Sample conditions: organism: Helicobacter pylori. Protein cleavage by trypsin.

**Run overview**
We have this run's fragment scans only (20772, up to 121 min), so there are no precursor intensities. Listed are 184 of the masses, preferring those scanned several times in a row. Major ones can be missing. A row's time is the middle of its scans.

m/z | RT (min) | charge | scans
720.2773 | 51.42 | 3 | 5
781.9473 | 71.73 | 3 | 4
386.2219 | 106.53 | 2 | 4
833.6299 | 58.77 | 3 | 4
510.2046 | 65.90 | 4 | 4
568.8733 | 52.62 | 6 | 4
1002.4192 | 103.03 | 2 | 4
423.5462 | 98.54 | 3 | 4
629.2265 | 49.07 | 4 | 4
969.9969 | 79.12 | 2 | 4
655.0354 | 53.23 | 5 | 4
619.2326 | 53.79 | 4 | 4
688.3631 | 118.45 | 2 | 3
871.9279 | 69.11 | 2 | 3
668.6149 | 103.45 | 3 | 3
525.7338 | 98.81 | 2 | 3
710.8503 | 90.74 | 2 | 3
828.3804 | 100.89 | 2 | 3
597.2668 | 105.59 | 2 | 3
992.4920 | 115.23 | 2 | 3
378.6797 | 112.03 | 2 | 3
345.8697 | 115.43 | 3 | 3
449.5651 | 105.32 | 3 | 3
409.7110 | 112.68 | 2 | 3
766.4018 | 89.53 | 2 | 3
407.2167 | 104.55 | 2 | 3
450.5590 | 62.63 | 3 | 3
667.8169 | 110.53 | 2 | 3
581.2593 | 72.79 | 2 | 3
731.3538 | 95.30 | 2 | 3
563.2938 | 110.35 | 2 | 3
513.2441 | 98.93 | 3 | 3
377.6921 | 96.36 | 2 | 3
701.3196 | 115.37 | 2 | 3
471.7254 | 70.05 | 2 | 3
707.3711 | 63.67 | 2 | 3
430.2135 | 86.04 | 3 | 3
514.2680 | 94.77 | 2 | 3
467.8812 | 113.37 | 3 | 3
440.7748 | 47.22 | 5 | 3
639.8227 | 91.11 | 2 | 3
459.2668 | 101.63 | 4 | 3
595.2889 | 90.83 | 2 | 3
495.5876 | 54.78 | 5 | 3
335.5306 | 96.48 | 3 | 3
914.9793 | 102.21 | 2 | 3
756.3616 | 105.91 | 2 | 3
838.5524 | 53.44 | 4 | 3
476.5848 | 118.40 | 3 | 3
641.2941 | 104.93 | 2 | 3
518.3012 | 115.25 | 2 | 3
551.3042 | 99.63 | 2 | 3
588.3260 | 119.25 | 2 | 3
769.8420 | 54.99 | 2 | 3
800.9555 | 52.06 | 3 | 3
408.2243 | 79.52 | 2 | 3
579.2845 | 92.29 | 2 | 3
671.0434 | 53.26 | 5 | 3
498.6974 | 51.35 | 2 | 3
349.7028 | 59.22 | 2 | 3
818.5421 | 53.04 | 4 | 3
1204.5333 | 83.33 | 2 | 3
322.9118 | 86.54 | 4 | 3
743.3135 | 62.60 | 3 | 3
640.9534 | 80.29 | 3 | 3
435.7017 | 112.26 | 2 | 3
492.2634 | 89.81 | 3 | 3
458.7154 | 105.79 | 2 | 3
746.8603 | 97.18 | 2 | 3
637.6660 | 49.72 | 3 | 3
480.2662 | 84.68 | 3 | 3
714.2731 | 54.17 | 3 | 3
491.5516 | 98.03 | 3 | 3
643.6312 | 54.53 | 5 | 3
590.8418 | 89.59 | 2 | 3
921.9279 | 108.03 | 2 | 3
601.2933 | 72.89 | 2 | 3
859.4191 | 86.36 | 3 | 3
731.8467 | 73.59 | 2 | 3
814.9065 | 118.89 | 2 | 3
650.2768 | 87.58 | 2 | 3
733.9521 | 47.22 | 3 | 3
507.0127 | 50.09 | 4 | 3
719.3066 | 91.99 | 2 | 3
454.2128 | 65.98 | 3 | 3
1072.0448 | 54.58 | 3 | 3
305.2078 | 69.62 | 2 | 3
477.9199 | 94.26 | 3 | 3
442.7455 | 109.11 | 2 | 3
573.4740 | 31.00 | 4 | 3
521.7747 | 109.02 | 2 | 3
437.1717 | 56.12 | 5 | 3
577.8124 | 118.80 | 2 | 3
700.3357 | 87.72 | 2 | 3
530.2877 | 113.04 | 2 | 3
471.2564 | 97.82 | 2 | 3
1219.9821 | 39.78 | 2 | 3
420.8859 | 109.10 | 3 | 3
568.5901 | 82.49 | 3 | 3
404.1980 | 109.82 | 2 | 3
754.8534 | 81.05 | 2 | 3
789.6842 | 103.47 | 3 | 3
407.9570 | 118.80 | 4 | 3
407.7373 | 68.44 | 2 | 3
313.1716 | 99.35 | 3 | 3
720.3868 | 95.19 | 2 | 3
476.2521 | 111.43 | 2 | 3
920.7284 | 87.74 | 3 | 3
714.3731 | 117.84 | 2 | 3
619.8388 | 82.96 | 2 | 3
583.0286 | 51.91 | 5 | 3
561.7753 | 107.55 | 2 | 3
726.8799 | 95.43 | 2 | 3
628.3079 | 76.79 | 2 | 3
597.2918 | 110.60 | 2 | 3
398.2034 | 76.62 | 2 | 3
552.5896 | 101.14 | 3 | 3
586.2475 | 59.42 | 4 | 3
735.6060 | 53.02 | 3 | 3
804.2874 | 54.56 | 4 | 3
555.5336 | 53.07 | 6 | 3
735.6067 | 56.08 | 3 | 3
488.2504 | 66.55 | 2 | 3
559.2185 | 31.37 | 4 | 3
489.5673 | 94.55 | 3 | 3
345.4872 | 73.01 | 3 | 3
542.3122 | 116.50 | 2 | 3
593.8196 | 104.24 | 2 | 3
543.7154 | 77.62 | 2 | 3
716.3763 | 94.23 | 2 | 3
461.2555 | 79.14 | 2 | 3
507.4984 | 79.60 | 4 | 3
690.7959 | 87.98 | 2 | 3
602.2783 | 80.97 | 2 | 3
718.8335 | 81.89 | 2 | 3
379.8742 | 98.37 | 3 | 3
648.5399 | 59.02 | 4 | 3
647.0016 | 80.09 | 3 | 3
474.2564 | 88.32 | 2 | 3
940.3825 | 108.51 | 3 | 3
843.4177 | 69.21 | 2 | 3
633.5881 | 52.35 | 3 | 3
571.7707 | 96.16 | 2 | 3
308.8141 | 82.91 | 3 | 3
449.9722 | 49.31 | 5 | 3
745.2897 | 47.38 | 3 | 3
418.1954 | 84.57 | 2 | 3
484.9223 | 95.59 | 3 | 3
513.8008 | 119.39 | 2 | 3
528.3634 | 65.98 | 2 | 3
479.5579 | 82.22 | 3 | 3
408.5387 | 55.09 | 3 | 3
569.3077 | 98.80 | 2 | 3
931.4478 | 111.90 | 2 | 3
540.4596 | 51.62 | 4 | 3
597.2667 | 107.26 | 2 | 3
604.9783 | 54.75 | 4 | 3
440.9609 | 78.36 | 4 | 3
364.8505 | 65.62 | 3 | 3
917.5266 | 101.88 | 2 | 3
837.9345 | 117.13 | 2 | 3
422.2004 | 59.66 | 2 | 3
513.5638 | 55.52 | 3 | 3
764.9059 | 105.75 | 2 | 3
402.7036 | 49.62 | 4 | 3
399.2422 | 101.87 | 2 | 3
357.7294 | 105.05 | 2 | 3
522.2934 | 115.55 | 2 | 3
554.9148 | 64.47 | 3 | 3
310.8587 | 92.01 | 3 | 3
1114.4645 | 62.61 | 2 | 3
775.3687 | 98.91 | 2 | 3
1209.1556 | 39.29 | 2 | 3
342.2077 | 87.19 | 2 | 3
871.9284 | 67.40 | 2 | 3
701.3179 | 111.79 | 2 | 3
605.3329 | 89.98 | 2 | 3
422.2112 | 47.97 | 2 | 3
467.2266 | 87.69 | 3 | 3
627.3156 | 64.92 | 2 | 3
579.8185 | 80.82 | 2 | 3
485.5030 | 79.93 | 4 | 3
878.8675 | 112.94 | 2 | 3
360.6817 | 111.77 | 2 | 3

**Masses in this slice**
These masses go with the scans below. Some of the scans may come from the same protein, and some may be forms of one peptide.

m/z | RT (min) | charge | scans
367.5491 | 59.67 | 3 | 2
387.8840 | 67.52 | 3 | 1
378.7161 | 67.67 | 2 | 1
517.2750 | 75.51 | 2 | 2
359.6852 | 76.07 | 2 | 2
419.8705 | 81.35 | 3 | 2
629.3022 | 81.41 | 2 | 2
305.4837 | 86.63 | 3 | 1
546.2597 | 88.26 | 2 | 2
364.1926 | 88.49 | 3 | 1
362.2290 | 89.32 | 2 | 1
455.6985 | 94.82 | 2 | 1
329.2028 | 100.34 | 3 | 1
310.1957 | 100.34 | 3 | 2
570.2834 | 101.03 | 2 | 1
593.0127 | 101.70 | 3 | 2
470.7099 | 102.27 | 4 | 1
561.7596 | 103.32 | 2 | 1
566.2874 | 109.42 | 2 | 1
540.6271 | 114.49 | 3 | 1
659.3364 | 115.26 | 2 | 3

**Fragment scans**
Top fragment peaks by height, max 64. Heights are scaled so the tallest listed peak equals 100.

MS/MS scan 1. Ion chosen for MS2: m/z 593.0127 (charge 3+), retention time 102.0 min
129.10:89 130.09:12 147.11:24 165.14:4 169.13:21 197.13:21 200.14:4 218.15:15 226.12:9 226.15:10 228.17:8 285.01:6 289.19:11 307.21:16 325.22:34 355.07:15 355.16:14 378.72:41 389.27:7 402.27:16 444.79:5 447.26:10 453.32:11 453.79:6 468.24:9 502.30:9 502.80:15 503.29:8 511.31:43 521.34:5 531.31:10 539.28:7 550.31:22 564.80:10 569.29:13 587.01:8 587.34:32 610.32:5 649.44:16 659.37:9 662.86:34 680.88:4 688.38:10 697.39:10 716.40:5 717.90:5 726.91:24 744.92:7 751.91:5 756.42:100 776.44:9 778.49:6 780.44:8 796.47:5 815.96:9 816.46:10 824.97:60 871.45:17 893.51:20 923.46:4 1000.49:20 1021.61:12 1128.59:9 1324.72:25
Proposed peptide: KPVKPVKEDPQELAAK
Confidence: 0.99
From: Peptidase S41 (B0X56_03870, A0ABD6QXG8)
Peak labels: 147.11 y1, 218.15 y2, 289.19 y3, 402.27 y4, 531.31 y5, 659.37 y6, 756.42 y7, 378.72 y7²⁺, 871.45 y8, 1000.49 y9, 1128.59 y10, 564.80 y10²⁺, 1324.72 y12, 662.86 y12²⁺, 726.91 y13²⁺, 776.44 y14²⁺, 824.97 y15²⁺, 550.31 y15³⁺, 226.15 b2, 325.22 b3, 453.32 b4, 649.44 b6, 389.27 b7²⁺, 453.79 b8²⁺, 1021.61 b9, 511.31 b9²⁺, 688.38 b12²⁺, 744.92 b13²⁺, 780.44 b14²⁺, 815.96 b15²⁺, 129.10 y1-H2O, 130.09 y1-NH3, 200.14 y2-H2O, 717.90 y13-H2O²⁺, 816.46 y15-NH3²⁺, 307.21 b3-H2O, 444.79 b8-H2O²⁺, 502.30 b9-H2O²⁺, 502.80 b9-NH3²⁺, 587.01 parent-H2O³⁺, 587.34 parent-NH3³⁺, 169.13 PV-CO internal, 197.13 PV internal, 226.12 PQ internal, 228.17 VK internal, 355.16 PQE internal, 468.24 PQEL internal, 521.34 PVKPV internal, 539.28 PQELA internal, 569.29 PVKED internal, 610.32 PQELAA internal

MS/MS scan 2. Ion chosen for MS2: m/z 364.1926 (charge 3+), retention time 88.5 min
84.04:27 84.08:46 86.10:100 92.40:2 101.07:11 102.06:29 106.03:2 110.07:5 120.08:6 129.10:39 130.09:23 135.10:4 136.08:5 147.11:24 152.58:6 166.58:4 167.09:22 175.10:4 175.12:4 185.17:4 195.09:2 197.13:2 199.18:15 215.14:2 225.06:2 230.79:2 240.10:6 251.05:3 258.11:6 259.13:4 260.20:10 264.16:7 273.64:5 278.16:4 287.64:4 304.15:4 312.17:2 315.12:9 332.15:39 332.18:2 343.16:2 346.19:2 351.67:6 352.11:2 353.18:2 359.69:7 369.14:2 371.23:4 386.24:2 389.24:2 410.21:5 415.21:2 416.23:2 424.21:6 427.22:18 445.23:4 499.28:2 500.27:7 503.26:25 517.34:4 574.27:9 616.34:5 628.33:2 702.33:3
Proposed peptide: H[Carbamidomethyl]HLEQELK
Confidence: 0.40
Other candidates: [Carbamidomethyl]-HHLEQELK 0.30; HH[Carbamidomethyl]LEQELK 0.15
From: Peptidase S41 (B0X56_03870, A0ABD6QXG8)
Peak labels, taking the likeliest candidate: 147.11 y1, 260.20 y2, 389.24 y3, 332.15 b2, 166.58 b2²⁺, 445.23 b3, 574.27 b4, 287.64 b4²⁺, 702.33 b5, 351.67 b5²⁺, 129.10 y1-H2O, 130.09 y1-NH3, 371.23 y3-H2O, 499.28 y4-H2O, 500.27 y4-NH3, 628.33 y5-H2O, 427.22 b3-H2O, 343.16 b5-NH3²⁺, 167.09 a1, 304.15 a2, 240.10 EQ-H2O internal, 258.11 EQ internal, 84.04 E-H2O immonium, 84.08 K-NH3 immonium, 86.10 L/I immonium, 101.07 Q immonium, 102.06 E immonium, 110.07 H immonium

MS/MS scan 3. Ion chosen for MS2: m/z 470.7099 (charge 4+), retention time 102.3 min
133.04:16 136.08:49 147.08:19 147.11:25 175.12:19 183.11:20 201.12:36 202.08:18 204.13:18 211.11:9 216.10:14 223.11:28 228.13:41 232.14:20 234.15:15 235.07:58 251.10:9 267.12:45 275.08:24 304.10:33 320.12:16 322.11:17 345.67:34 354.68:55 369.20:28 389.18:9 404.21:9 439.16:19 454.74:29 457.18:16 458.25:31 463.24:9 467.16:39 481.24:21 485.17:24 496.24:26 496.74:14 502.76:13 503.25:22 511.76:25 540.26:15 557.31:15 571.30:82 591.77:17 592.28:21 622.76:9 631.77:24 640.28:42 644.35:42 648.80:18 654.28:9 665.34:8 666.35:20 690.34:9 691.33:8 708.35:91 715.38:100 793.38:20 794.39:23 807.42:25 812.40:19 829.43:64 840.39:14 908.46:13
Proposed peptide: M[Oxidation]SSYVNC[Carbamidomethyl]NTVHTTHGR
Confidence: 0.99
From: OorB subunit of 2-oxoglutarate:acceptor oxidoreductase (oorB, O68229)
Peak labels: 175.12 y1, 232.14 y2, 369.20 y3, 571.30 y5, 708.35 y6, 354.68 y6²⁺, 807.42 y7, 404.21 y7²⁺, 908.46 y8, 454.74 y8²⁺, 511.76 y9²⁺, 591.77 y10²⁺, 648.80 y11²⁺, 235.07 b2, 322.11 b3, 485.17 b4, 690.34 y6-H2O, 691.33 y6-NH3, 345.67 y6-H2O²⁺, 502.76 y9-H2O²⁺, 503.25 y9-NH3²⁺, 640.28 y11-NH3²⁺, 304.10 b3-H2O, 467.16 b4-H2O, 457.18 a4, 183.11 TV-H2O internal, 201.12 TV internal, 216.10 NT internal, 223.11 SY-CO internal, 251.10 SY internal, 275.08 NC[Carbamidomethyl] internal, 133.04 C(cam) immonium, 136.08 Y immonium, 592.28 y10²⁺ M+1

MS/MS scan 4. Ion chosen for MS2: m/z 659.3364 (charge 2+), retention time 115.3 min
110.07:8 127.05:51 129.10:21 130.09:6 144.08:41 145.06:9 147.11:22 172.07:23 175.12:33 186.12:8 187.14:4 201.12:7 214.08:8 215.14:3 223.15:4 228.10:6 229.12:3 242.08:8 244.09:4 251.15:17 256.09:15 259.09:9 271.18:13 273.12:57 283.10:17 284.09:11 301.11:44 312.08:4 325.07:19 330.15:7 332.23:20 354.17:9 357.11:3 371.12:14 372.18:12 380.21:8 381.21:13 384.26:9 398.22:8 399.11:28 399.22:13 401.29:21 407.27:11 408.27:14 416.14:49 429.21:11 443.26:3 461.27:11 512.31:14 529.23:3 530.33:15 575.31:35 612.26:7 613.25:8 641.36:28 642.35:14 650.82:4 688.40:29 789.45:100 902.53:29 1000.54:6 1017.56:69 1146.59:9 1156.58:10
Proposed peptide: [Carbamidomethyl]-NEDITINEGKK
Confidence: 0.75
From: Urease subunit alpha (ureA, P14916), if the peptide is right
Peak labels: 147.11 y1, 332.23 y3, 461.27 y4, 575.31 y5, 688.40 y6, 789.45 y7, 902.53 y8, 1017.56 y9, 1146.59 y10, 172.07 b1, 301.11 b2, 416.14 b3, 529.23 b4, 129.10 y1-H2O, 130.09 y1-NH3, 443.26 y4-H2O, 283.10 b2-H2O, 284.09 b2-NH3, 399.11 b3-NH3, 612.26 b5-H2O, 613.25 b5-NH3, 144.08 a1, 273.12 a2, 650.82 parent-NH3²⁺, 186.12 GK internal, 187.14 IT-CO internal, 201.12 DI-CO internal, 215.14 IT internal, 229.12 DI internal, 244.09 NE internal, 429.21 NEGK internal

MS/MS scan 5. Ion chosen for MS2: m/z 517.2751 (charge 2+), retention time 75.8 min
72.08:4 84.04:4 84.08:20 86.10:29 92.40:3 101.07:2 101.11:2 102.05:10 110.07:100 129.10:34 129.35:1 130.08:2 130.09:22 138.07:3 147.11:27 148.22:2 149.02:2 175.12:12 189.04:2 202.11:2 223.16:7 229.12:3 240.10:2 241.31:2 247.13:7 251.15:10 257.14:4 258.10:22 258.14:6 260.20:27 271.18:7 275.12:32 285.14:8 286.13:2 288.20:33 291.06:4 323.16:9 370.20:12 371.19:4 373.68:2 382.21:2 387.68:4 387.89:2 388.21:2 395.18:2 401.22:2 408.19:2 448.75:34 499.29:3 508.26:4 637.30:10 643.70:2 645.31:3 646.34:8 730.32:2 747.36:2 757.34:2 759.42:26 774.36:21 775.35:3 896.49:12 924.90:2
Proposed peptide: HHLEQELK
Confidence: 0.99
From: Peptidase S41 (B0X56_03870, A0ABD6QXG8)
Peak labels: 147.11 y1, 260.20 y2, 646.34 y5, 759.42 y6, 896.49 y7, 448.75 y7²⁺, 275.12 b2, 388.21 b3, 645.31 b5, 323.16 b5²⁺, 774.36 b6, 387.68 b6²⁺, 129.10 y1-H2O, 130.09 y1-NH3, 499.29 y4-H2O, 370.20 b3-H2O, 247.13 a2, 223.16 HL-CO internal, 251.15 HL internal, 371.19 LEQ internal, 84.04 E-H2O immonium, 84.08 K-NH3 immonium, 86.10 L/I immonium, 101.07 Q immonium, 101.11 K immonium, 102.05 E immonium, 110.07 H immonium

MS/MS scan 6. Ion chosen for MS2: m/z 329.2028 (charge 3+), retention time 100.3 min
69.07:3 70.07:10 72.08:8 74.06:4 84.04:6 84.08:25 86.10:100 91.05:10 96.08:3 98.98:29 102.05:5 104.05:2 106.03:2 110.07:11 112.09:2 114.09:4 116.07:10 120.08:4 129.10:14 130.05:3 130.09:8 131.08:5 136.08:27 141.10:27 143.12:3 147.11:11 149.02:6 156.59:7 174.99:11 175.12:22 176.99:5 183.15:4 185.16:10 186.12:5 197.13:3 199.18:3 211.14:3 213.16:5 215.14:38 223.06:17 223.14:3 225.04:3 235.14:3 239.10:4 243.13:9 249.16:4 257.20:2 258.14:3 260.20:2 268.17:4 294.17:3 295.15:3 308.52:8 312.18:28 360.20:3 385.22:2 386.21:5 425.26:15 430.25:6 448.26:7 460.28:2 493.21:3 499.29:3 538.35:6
Proposed peptide: [Carbamidomethyl]-KVYLIHR
Confidence: 0.40
Other candidates: K[Carbamidomethyl]VYLIHR 0.20
From: Thioredoxin reductase (trxB, P56431), if the peptide is right
Peak labels, taking the likeliest candidate: 175.12 y1, 312.18 y2, 156.59 y2²⁺, 425.26 y3, 538.35 y4, 186.12 b1, 448.26 b3, 294.17 y2-H2O, 295.15 y2-NH3, 268.17 b2-NH3, 430.25 b3-H2O, 257.20 a2, 72.08 V immonium, 84.08 K-NH3 immonium, 86.10 L/I immonium, 110.07 H immonium, 112.09 R-NH3 immonium, 136.08 Y immonium

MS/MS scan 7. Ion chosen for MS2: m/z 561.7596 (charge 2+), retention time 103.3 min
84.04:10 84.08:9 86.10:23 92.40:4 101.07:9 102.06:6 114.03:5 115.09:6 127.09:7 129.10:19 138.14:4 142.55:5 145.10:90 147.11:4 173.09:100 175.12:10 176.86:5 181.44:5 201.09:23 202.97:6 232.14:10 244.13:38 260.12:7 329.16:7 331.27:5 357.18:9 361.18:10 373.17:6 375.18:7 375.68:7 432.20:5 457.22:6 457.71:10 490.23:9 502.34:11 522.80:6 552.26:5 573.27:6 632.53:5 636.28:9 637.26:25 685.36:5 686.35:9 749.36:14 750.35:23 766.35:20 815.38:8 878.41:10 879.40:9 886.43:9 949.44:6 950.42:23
Proposed peptide: TAAELM[Oxidation]Q[Deamidated]EGR
Confidence: 0.99
From: Urease subunit alpha (ureA, P14916)
Peak labels: 175.12 y1, 232.14 y2, 361.18 y3, 490.23 y4, 637.26 y5, 750.35 y6, 375.68 y6²⁺, 879.40 y7, 950.42 y8, 173.09 b2, 244.13 b3, 373.17 b4, 573.27 y5-CH4SO, 686.35 y6-CH4SO, 815.38 y7-CH4SO, 886.43 y8-CH4SO, 145.10 a2, 201.09 AE internal, 84.04 E-H2O immonium, 86.10 L/I immonium, 102.06 E immonium

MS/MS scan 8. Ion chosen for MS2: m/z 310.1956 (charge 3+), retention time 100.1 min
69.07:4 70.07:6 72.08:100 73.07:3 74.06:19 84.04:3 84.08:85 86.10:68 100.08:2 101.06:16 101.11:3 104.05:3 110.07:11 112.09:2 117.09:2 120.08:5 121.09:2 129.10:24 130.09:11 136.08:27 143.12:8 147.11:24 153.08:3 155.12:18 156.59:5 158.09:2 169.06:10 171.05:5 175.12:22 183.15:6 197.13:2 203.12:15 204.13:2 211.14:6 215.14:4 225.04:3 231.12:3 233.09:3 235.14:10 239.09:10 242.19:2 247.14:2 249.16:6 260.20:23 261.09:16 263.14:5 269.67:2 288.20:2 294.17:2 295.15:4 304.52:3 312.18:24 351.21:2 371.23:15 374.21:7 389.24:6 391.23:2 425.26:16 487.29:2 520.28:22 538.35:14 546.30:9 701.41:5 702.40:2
Proposed peptide: KVYLIHR
Confidence: 0.99
From: Thioredoxin reductase (trxB, P56431)
Peak labels: 175.12 y1, 312.18 y2, 156.59 y2²⁺, 425.26 y3, 538.35 y4, 269.67 y4²⁺, 701.41 y5, 351.21 y5²⁺, 391.23 b3, 158.09 y1-NH3, 294.17 y2-H2O, 295.15 y2-NH3, 211.14 b2-NH3, 374.21 b3-NH3, 487.29 b4-NH3, 101.11 a1, 304.52 parent-NH3³⁺, 235.14 VY-CO internal, 263.14 VY internal, 72.08 V immonium, 84.08 K-NH3 immonium, 86.10 L/I immonium, 110.07 H immonium, 112.09 R-NH3 immonium, 136.08 Y immonium

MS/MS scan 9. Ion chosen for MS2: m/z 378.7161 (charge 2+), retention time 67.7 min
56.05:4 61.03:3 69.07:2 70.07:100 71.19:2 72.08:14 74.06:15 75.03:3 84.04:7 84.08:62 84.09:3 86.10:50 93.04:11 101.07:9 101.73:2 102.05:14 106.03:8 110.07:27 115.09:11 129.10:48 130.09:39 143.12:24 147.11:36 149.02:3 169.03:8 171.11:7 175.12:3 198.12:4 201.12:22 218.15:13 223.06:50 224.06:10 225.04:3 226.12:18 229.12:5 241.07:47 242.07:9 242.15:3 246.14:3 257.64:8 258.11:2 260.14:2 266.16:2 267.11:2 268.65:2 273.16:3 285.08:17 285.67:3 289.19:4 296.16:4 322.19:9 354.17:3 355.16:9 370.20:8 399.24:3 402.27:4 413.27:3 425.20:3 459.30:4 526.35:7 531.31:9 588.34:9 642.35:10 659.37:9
Compared with scan 1, this peptide measures about 1020.60 Da lighter. The peaks in common include scan 1's y1, y2, y3, y4, y5 and y6.
Proposed peptide: PQELAAK
Confidence: 0.99
From: Peptidase S41 (B0X56_03870, A0ABD6QXG8)
Peak labels: 147.11 y1, 218.15 y2, 289.19 y3, 402.27 y4, 531.31 y5, 266.16 y5²⁺, 659.37 y6, 226.12 b2, 355.16 b3, 129.10 y1-H2O, 130.09 y1-NH3, 201.12 y2-NH3, 642.35 y6-NH3, 198.12 a2, 370.20 parent-NH3²⁺, 258.11 QE internal, 70.07 P immonium, 84.04 E-H2O immonium, 84.08 K-NH3 immonium, 86.10 L/I immonium, 101.07 Q immonium, 102.05 E immonium

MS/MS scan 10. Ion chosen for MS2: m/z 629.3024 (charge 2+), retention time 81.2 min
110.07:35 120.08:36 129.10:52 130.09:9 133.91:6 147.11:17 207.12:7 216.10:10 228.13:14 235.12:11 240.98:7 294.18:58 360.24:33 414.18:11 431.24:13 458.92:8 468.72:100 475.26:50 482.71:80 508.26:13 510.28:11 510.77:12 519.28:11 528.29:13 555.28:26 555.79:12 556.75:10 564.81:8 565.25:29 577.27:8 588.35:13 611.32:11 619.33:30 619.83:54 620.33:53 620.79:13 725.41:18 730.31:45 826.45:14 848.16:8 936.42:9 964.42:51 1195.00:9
Proposed peptide: NENRDTPHFK
Confidence: 0.90
From: TolC family protein (AM496_06450, A0ABD4B4D6)
Peak labels: 147.11 y1, 294.18 y2, 431.24 y3, 528.29 y4, 730.31 b6, 414.18 b7²⁺, 964.42 b8, 482.71 b8²⁺, 129.10 y1-H2O, 130.09 y1-NH3, 510.28 y4-H2O, 611.32 y5-H2O, 216.10 a2, 936.42 a8, 620.79 parent-NH3²⁺, 110.07 H immonium, 120.08 F immonium

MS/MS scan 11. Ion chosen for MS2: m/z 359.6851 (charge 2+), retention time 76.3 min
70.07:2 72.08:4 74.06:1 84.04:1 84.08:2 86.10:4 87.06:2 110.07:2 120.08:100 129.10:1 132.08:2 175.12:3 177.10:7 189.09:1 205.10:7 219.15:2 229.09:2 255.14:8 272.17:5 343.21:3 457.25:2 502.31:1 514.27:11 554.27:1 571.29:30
Proposed peptide: FGGNAPR
Confidence: 0.99
From: YbhB/YbcL family Raf kinase inhibitor-like protein (HGK51_01135, A0ABD7CAT9)
Peak labels: 175.12 y1, 272.17 y2, 343.21 y3, 457.25 y4, 514.27 y5, 571.29 y6, 205.10 b2, 255.14 y2-NH3, 554.27 y6-NH3, 177.10 a2, 229.09 GGN internal, 70.07 P immonium, 87.06 N immonium, 120.08 F immonium

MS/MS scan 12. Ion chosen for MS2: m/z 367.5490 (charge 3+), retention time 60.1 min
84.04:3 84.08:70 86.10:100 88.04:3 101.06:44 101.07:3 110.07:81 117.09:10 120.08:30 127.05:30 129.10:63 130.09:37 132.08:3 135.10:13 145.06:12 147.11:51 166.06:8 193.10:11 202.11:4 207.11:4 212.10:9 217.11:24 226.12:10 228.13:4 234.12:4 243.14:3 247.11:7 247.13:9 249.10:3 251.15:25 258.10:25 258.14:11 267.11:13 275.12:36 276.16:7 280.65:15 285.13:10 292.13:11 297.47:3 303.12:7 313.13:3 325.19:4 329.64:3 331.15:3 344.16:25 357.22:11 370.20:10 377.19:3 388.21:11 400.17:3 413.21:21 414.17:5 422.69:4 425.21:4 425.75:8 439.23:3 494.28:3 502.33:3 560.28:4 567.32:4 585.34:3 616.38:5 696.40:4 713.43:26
Proposed peptide: IHHPNLNKK
Confidence: 0.99
From: Peptide ABC transporter ATP-binding protein (BIZ48_00915, A0A1Q9JBD3)
Peak labels: 147.11 y1, 502.33 y4, 616.38 y5, 713.43 y6, 357.22 y6²⁺, 425.75 y7²⁺, 494.28 y8²⁺, 251.15 b2, 388.21 b3, 129.10 y1-H2O, 130.09 y1-NH3, 696.40 y6-NH3, 370.20 b3-H2O, 325.19 PNL internal, 439.23 PNLN internal, 567.32 PNLNK internal, 84.08 K-NH3 immonium, 86.10 L/I immonium, 110.07 H immonium

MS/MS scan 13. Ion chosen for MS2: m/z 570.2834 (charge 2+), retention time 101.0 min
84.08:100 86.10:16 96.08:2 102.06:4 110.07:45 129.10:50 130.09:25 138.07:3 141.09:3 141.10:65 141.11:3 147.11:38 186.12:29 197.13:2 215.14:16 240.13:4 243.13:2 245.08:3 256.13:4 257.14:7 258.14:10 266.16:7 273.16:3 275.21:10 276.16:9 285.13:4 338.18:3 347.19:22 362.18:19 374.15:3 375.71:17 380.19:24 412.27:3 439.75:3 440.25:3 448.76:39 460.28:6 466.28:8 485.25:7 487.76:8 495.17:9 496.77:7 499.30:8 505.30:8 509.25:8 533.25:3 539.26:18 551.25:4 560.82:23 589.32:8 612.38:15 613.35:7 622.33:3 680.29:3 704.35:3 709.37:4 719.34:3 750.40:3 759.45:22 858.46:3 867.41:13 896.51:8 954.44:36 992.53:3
Proposed peptide: K[Carbamidomethyl]SYDEIAEK
Confidence: 0.55
Other candidates: [Carbamidomethyl]-KSYDEIAEK 0.35
From: DNA-directed RNA polymerase subunit alpha (rpoA, A0ABD6HIY0)
Peak labels, taking the likeliest candidate: 147.11 y1, 276.16 y2, 347.19 y3, 460.28 y4, 589.32 y5, 704.35 y6, 867.41 y7, 954.44 y8, 273.16 b2, 551.25 b4, 680.29 b5, 129.10 y1-H2O, 130.09 y1-NH3, 258.14 y2-H2O, 256.13 b2-NH3, 495.17 SYDE internal, 84.08 K-NH3 immonium, 86.10 L/I immonium, 102.06 E immonium

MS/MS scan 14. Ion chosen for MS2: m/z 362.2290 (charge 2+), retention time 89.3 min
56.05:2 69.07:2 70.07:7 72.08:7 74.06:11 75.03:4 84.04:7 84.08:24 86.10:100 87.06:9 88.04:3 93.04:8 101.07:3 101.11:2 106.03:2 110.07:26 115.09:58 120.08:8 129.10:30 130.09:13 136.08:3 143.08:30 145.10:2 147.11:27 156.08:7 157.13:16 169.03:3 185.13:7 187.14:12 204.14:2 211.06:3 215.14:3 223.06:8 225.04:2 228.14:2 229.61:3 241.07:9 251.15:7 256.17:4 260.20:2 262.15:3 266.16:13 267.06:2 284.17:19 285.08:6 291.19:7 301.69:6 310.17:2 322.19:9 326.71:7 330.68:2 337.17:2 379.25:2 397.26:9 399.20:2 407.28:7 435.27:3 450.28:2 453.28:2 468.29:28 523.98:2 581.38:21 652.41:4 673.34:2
Proposed peptide: AALALHK
Confidence: 0.99
From: Glyceraldehyde-3-phosphate dehydrogenase (B0X56_08270, A0ABD6QV55)
Peak labels: 147.11 y1, 284.17 y2, 397.26 y3, 468.29 y4, 581.38 y5, 291.19 y5²⁺, 652.41 y6, 326.71 y6²⁺, 143.08 b2, 256.17 b3, 129.10 y1-H2O, 130.09 y1-NH3, 266.16 y2-H2O, 379.25 y3-H2O, 450.28 y4-H2O, 115.09 a2, 157.13 AL-CO internal, 185.13 AL internal, 251.15 LH internal, 322.19 ALH internal, 435.27 LALH internal, 84.08 K-NH3 immonium, 86.10 L/I immonium, 101.11 K immonium, 110.07 H immonium

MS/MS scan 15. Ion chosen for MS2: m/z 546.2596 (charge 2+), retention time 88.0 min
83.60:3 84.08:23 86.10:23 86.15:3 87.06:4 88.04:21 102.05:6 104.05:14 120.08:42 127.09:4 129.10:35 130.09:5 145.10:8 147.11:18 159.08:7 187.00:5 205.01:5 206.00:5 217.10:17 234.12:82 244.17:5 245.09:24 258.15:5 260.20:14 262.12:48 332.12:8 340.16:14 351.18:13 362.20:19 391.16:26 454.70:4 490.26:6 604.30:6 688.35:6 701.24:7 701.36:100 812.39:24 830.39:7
Proposed peptide: NFEPNQSQK
Confidence: 0.99
From: AAA family ATPase (EGW01_00280, A0A3N5CPK3)
Peak labels: 147.11 y1, 362.20 y3, 490.26 y4, 604.30 y5, 701.36 y6, 351.18 y6²⁺, 830.39 y7, 262.12 b2, 391.16 b3, 129.10 y1-H2O, 130.09 y1-NH3, 258.15 y2-NH3, 812.39 y7-H2O, 245.09 b2-NH3, 87.06 a1, 234.12 a2, 340.16 PNQ internal, 84.08 K-NH3 immonium, 102.05 E immonium, 120.08 F immonium

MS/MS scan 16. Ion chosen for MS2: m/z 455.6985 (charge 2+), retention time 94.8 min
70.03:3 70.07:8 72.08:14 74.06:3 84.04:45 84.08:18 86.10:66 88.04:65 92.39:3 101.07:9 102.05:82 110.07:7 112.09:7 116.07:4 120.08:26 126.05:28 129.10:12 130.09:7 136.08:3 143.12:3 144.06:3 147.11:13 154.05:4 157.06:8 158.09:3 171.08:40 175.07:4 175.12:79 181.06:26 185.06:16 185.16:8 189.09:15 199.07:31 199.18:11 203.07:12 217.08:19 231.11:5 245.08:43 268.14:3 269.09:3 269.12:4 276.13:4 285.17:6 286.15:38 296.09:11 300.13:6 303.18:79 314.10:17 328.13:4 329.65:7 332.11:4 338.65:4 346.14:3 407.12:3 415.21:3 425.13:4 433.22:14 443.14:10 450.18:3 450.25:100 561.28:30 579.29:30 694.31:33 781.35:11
Proposed peptide: ESDEFQR
Confidence: 0.99
From: 6-carboxy-5,6,7,8-tetrahydropterin synthase (HK440_05260, A0AAE7DU03)
Peak labels: 175.12 y1, 303.18 y2, 450.25 y3, 579.29 y4, 694.31 y5, 781.35 y6, 217.08 b2, 332.11 b3, 158.09 y1-NH3, 285.17 y2-H2O, 286.15 y2-NH3, 433.22 y3-NH3, 561.28 y4-H2O, 338.65 y5-H2O²⁺, 199.07 b2-H2O, 314.10 b3-H2O, 443.14 b4-H2O, 102.05 a1, 189.09 a2, 175.07 SD-CO internal, 185.06 SD-H2O internal, 203.07 SD internal, 245.08 DE internal, 276.13 FQ internal, 84.04 E-H2O immonium, 88.04 D immonium, 101.07 Q immonium, 112.09 R-NH3 immonium, 120.08 F immonium

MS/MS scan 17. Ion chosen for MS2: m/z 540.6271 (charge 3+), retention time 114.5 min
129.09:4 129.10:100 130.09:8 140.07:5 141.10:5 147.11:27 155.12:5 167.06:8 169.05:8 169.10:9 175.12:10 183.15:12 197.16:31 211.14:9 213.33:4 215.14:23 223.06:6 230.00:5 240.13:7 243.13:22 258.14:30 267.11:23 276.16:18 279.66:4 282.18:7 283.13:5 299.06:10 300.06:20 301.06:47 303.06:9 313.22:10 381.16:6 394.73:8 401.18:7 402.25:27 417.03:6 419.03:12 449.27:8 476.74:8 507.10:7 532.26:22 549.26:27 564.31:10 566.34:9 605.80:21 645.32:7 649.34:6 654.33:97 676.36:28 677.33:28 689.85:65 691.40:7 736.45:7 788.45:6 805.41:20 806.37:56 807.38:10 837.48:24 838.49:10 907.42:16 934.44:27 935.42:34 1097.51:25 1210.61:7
Proposed peptide: KIAPLYEEHHQVR
Confidence: 0.99
From: Chaperone protein ClpB (HGK51_00170, A0ABD7CA38)
Peak labels: 175.12 y1, 402.25 y3, 676.36 y5, 805.41 y6, 934.44 y7, 1097.51 y8, 549.26 y8²⁺, 605.80 y9²⁺, 654.33 y10²⁺, 689.85 y11²⁺, 313.22 b3, 645.32 y10-H2O²⁺, 282.18 IAP internal

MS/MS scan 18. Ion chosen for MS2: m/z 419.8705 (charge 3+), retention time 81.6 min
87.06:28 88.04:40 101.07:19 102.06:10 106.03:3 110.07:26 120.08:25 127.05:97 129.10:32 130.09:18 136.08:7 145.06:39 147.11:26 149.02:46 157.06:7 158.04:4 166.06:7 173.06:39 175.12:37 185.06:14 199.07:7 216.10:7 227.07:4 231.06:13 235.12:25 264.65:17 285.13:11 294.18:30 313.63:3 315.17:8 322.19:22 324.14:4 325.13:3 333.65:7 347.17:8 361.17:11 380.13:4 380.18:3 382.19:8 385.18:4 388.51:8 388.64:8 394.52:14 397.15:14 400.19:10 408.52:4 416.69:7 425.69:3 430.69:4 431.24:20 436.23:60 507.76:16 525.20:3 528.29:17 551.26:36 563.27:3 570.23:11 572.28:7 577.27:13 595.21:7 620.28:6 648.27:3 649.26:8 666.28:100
Same neutral mass as scan 10, in a different charge state and at about the same time. Recurring here: that scan's y1, y2, y3 and y4.
Proposed peptide: NENRDTPHFK
Confidence: 0.99
From: TolC family protein (AM496_06450, A0ABD4B4D6)
Peak labels: 147.11 y1, 294.18 y2, 431.24 y3, 528.29 y4, 264.65 y4²⁺, 315.17 y5²⁺, 507.76 y8²⁺, 572.28 y9²⁺, 129.10 y1-H2O, 130.09 y1-NH3, 563.27 y9-H2O²⁺, 227.07 b2-NH3, 87.06 a1, 216.10 a2, 382.19 PHF internal, 400.19 ENR internal, 88.04 D immonium, 102.06 E immonium, 110.07 H immonium, 120.08 F immonium

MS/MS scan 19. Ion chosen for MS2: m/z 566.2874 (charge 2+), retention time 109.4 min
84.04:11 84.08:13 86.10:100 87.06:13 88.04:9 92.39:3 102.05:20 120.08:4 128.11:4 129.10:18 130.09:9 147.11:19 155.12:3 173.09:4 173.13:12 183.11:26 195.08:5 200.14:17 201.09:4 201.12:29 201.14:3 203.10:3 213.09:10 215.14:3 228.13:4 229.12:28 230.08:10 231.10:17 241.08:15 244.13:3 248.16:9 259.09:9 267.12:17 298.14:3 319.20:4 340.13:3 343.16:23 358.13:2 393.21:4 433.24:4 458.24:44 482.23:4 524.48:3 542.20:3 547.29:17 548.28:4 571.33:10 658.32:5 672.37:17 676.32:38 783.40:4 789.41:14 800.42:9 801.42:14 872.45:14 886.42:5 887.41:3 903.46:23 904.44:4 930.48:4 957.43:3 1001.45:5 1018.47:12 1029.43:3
Proposed peptide: LDNLENNATK
Confidence: 0.55
Other candidates: LNDLENNATK 0.35
Peak labels, taking the likeliest candidate: 147.11 y1, 248.16 y2, 319.20 y3, 433.24 y4, 547.29 y5, 676.32 y6, 789.41 y7, 903.46 y8, 1018.47 y9, 229.12 b2, 343.16 b3, 129.10 y1-H2O, 130.09 y1-NH3, 658.32 y6-H2O, 886.42 y8-NH3, 1001.45 y9-NH3, 201.12 a2, 173.09 AT internal, 200.14 NL-CO internal, 228.13 NL internal, 230.08 DN internal, 84.04 E-H2O immonium, 84.08 K-NH3 immonium, 86.10 L/I immonium, 87.06 N immonium, 88.04 D immonium, 102.05 E immonium

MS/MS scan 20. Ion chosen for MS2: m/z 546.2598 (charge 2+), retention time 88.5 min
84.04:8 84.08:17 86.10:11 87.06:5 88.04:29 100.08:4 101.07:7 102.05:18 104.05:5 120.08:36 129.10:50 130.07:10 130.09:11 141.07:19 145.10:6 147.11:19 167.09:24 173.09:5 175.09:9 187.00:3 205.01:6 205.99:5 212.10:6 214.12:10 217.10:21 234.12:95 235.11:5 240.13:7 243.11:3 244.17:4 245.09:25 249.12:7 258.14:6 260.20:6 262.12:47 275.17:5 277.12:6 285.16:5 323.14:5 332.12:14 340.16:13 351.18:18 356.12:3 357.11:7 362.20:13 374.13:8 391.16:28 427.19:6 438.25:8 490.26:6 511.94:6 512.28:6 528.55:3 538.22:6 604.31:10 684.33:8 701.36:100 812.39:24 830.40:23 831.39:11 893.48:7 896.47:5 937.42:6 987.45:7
Same precursor as scan 15. Recurring here: that scan's b3, y1, y3, y4, y5, y6, y6²⁺ and y7.
Proposed peptide: NFEPNQSQK
Confidence: 0.99
From: AAA family ATPase (EGW01_00280, A0A3N5CPK3)
Peak labels: 147.11 y1, 275.17 y2, 362.20 y3, 490.26 y4, 604.31 y5, 701.36 y6, 351.18 y6²⁺, 830.40 y7, 262.12 b2, 391.16 b3, 129.10 y1-H2O, 130.09 y1-NH3, 258.14 y2-NH3, 684.33 y6-NH3, 812.39 y7-H2O, 245.09 b2-NH3, 374.13 b3-NH3, 87.06 a1, 234.12 a2, 212.10 PN internal, 243.11 NQ internal, 249.12 FE-CO internal, 277.12 FE internal, 340.16 PNQ internal, 427.19 PNQS internal, 84.04 E-H2O immonium, 84.08 K-NH3 immonium, 101.07 Q immonium, 102.05 E immonium, 120.08 F immonium

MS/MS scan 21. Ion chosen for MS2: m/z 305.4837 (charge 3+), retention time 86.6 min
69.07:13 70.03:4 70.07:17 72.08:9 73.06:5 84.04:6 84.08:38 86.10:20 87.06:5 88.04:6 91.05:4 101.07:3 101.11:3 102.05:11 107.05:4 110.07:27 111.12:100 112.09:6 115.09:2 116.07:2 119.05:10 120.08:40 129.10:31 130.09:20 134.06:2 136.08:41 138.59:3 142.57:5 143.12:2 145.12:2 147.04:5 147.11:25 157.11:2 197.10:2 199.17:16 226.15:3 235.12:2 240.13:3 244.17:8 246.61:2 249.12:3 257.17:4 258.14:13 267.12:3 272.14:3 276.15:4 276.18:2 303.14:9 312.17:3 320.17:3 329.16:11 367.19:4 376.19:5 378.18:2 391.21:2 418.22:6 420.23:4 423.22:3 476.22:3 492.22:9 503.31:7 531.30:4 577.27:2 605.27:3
Proposed peptide: YRGDFEK
Confidence: 0.99
From: Chaperone protein ClpB (HGK51_00170, A0ABD7CA38)
Peak labels: 147.11 y1, 276.15 y2, 423.22 y3, 376.19 y6²⁺, 320.17 b2, 492.22 b4, 246.61 b4²⁺, 129.10 y1-H2O, 130.09 y1-NH3, 258.14 y2-H2O, 367.19 y6-H2O²⁺, 303.14 b2-NH3, 329.16 RGD internal, 476.22 RGDF internal, 84.04 E-H2O immonium, 84.08 K-NH3 immonium, 88.04 D immonium, 101.11 K immonium, 102.05 E immonium, 112.09 R-NH3 immonium, 120.08 F immonium, 136.08 Y immonium

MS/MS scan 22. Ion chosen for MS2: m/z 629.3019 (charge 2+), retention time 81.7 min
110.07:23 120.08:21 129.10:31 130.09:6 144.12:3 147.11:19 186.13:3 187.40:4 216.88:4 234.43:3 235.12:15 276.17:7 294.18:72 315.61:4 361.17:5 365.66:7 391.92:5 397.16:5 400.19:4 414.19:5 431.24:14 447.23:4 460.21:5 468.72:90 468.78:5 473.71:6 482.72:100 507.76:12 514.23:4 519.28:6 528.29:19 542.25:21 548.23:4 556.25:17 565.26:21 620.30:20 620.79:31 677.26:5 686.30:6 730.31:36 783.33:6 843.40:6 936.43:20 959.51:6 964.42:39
Same neutral mass as scan 18, at another charge and at about the same time. The peaks in common include that scan's y1, y2, y3, y4 and y8²⁺.
Proposed peptide: NENRDTPHFK
Confidence: 0.98
From: TolC family protein (AM496_06450, A0ABD4B4D6)
Peak labels: 147.11 y1, 294.18 y2, 431.24 y3, 528.29 y4, 507.76 y8²⁺, 514.23 b4, 730.31 b6, 365.66 b6²⁺, 414.19 b7²⁺, 964.42 b8, 482.72 b8²⁺, 556.25 b9²⁺, 129.10 y1-H2O, 130.09 y1-NH3, 276.17 y2-H2O, 473.71 b8-H2O²⁺, 936.43 a8, 620.30 parent-H2O²⁺, 620.79 parent-NH3²⁺, 235.12 PH internal, 110.07 H immonium, 120.08 F immonium

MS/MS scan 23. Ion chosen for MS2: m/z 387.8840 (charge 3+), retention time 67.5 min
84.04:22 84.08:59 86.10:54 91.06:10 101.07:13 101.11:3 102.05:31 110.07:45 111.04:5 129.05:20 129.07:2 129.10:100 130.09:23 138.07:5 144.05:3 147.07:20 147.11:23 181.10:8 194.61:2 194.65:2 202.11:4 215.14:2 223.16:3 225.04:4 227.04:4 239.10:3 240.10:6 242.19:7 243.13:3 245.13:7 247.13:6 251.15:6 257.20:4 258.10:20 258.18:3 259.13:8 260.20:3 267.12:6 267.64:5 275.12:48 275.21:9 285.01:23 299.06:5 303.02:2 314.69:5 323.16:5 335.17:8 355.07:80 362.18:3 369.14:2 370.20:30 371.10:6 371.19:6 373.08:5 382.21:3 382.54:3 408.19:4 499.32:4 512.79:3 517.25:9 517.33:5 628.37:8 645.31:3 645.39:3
Relative to scan 5, this peptide measures about 128.09 Da heavier. Recurring here: that scan's b2, b5, b5²⁺ and y1. Moved by the same mass, divided by the ion's charge: that scan's y7²⁺ to 512.79 (y8²⁺ here).
Proposed peptide: HHLEQELKK
Confidence: 0.99
From: Peptidase S41 (B0X56_03870, A0ABD6QXG8)
Peak labels: 147.11 y1, 275.21 y2, 194.65 y3²⁺, 517.33 y4, 645.39 y5, 512.79 y8²⁺, 275.12 b2, 138.07 b2²⁺, 194.61 b3²⁺, 517.25 b4, 259.13 b4²⁺, 645.31 b5, 323.16 b5²⁺, 129.10 y1-H2O, 130.09 y1-NH3, 257.20 y2-H2O, 258.18 y2-NH3, 499.32 y4-H2O, 628.37 y5-NH3, 314.69 y5-NH3²⁺, 370.20 b3-H2O, 247.13 a2, 382.21 parent-NH3³⁺, 371.19 LEQ internal, 84.04 E-H2O immonium, 84.08 K-NH3 immonium, 86.10 L/I immonium, 101.07 Q immonium, 101.11 K immonium, 102.05 E immonium, 110.07 H immonium, 382.54 parent-NH3³⁺ M+1

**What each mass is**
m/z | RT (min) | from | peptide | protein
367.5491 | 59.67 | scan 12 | IHHPNLNKK | Peptide ABC transporter ATP-binding protein (A0A1Q9JBD3)
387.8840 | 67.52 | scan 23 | HHLEQELKK | Peptidase S41 (A0ABD6QXG8)
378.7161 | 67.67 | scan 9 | PQELAAK | Peptidase S41 (A0ABD6QXG8)
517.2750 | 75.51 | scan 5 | HHLEQELK | Peptidase S41 (A0ABD6QXG8)
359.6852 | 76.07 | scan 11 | FGGNAPR | YbhB/YbcL family Raf kinase inhibitor-like protein (A0ABD7CAT9)
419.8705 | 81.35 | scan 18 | NENRDTPHFK | TolC family protein (A0ABD4B4D6)
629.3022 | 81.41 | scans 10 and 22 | NENRDTPHFK | TolC family protein (A0ABD4B4D6)
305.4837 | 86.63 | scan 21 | YRGDFEK | Chaperone protein ClpB (A0ABD7CA38)
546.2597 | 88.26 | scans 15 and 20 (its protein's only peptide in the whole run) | NFEPNQSQK | AAA family ATPase (A0A3N5CPK3) (rests on one peptide)
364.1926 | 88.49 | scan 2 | H[Carbamidomethyl]HLEQELK (site uncertain) | Peptidase S41 (A0ABD6QXG8)
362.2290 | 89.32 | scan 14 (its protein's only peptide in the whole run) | AALALHK | Glyceraldehyde-3-phosphate dehydrogenase (A0ABD6QV55) (rests on one peptide)
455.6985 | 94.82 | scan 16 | ESDEFQR | 6-carboxy-5,6,7,8-tetrahydropterin synthase (A0AAE7DU03)
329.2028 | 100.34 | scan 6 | [Carbamidomethyl]-KVYLIHR (only a guess) | trxB, if the peptide is right
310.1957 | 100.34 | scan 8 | KVYLIHR | trxB
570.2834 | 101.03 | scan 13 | K[Carbamidomethyl]SYDEIAEK (site uncertain) | rpoA
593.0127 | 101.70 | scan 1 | KPVKPVKEDPQELAAK | Peptidase S41 (A0ABD6QXG8)
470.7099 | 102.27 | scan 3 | M[Oxidation]SSYVNC[Carbamidomethyl]NTVHTTHGR | oorB
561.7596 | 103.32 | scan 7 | TAAELM[Oxidation]Q[Deamidated]EGR | ureA
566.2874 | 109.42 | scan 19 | LDNLENNATK (uncertain) | -
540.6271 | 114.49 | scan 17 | KIAPLYEEHHQVR | Chaperone protein ClpB (A0ABD7CA38)
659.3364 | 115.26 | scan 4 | [Carbamidomethyl]-NEDITINEGKK (uncertain) | ureA, if the peptide is right

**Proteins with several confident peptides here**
- Scans 1, 2, 5, 9 and 23: 4 peptides of Peptidase S41 (B0X56_03870, A0ABD6QXG8). These scans cover residues 32-47 and 392-400 of its 459 residues.
- Scans 17 and 21: 2 peptides of Chaperone protein ClpB (HGK51_00170, A0ABD7CA38). These scans cover residues 248-254 and 349-361 of its 740 residues.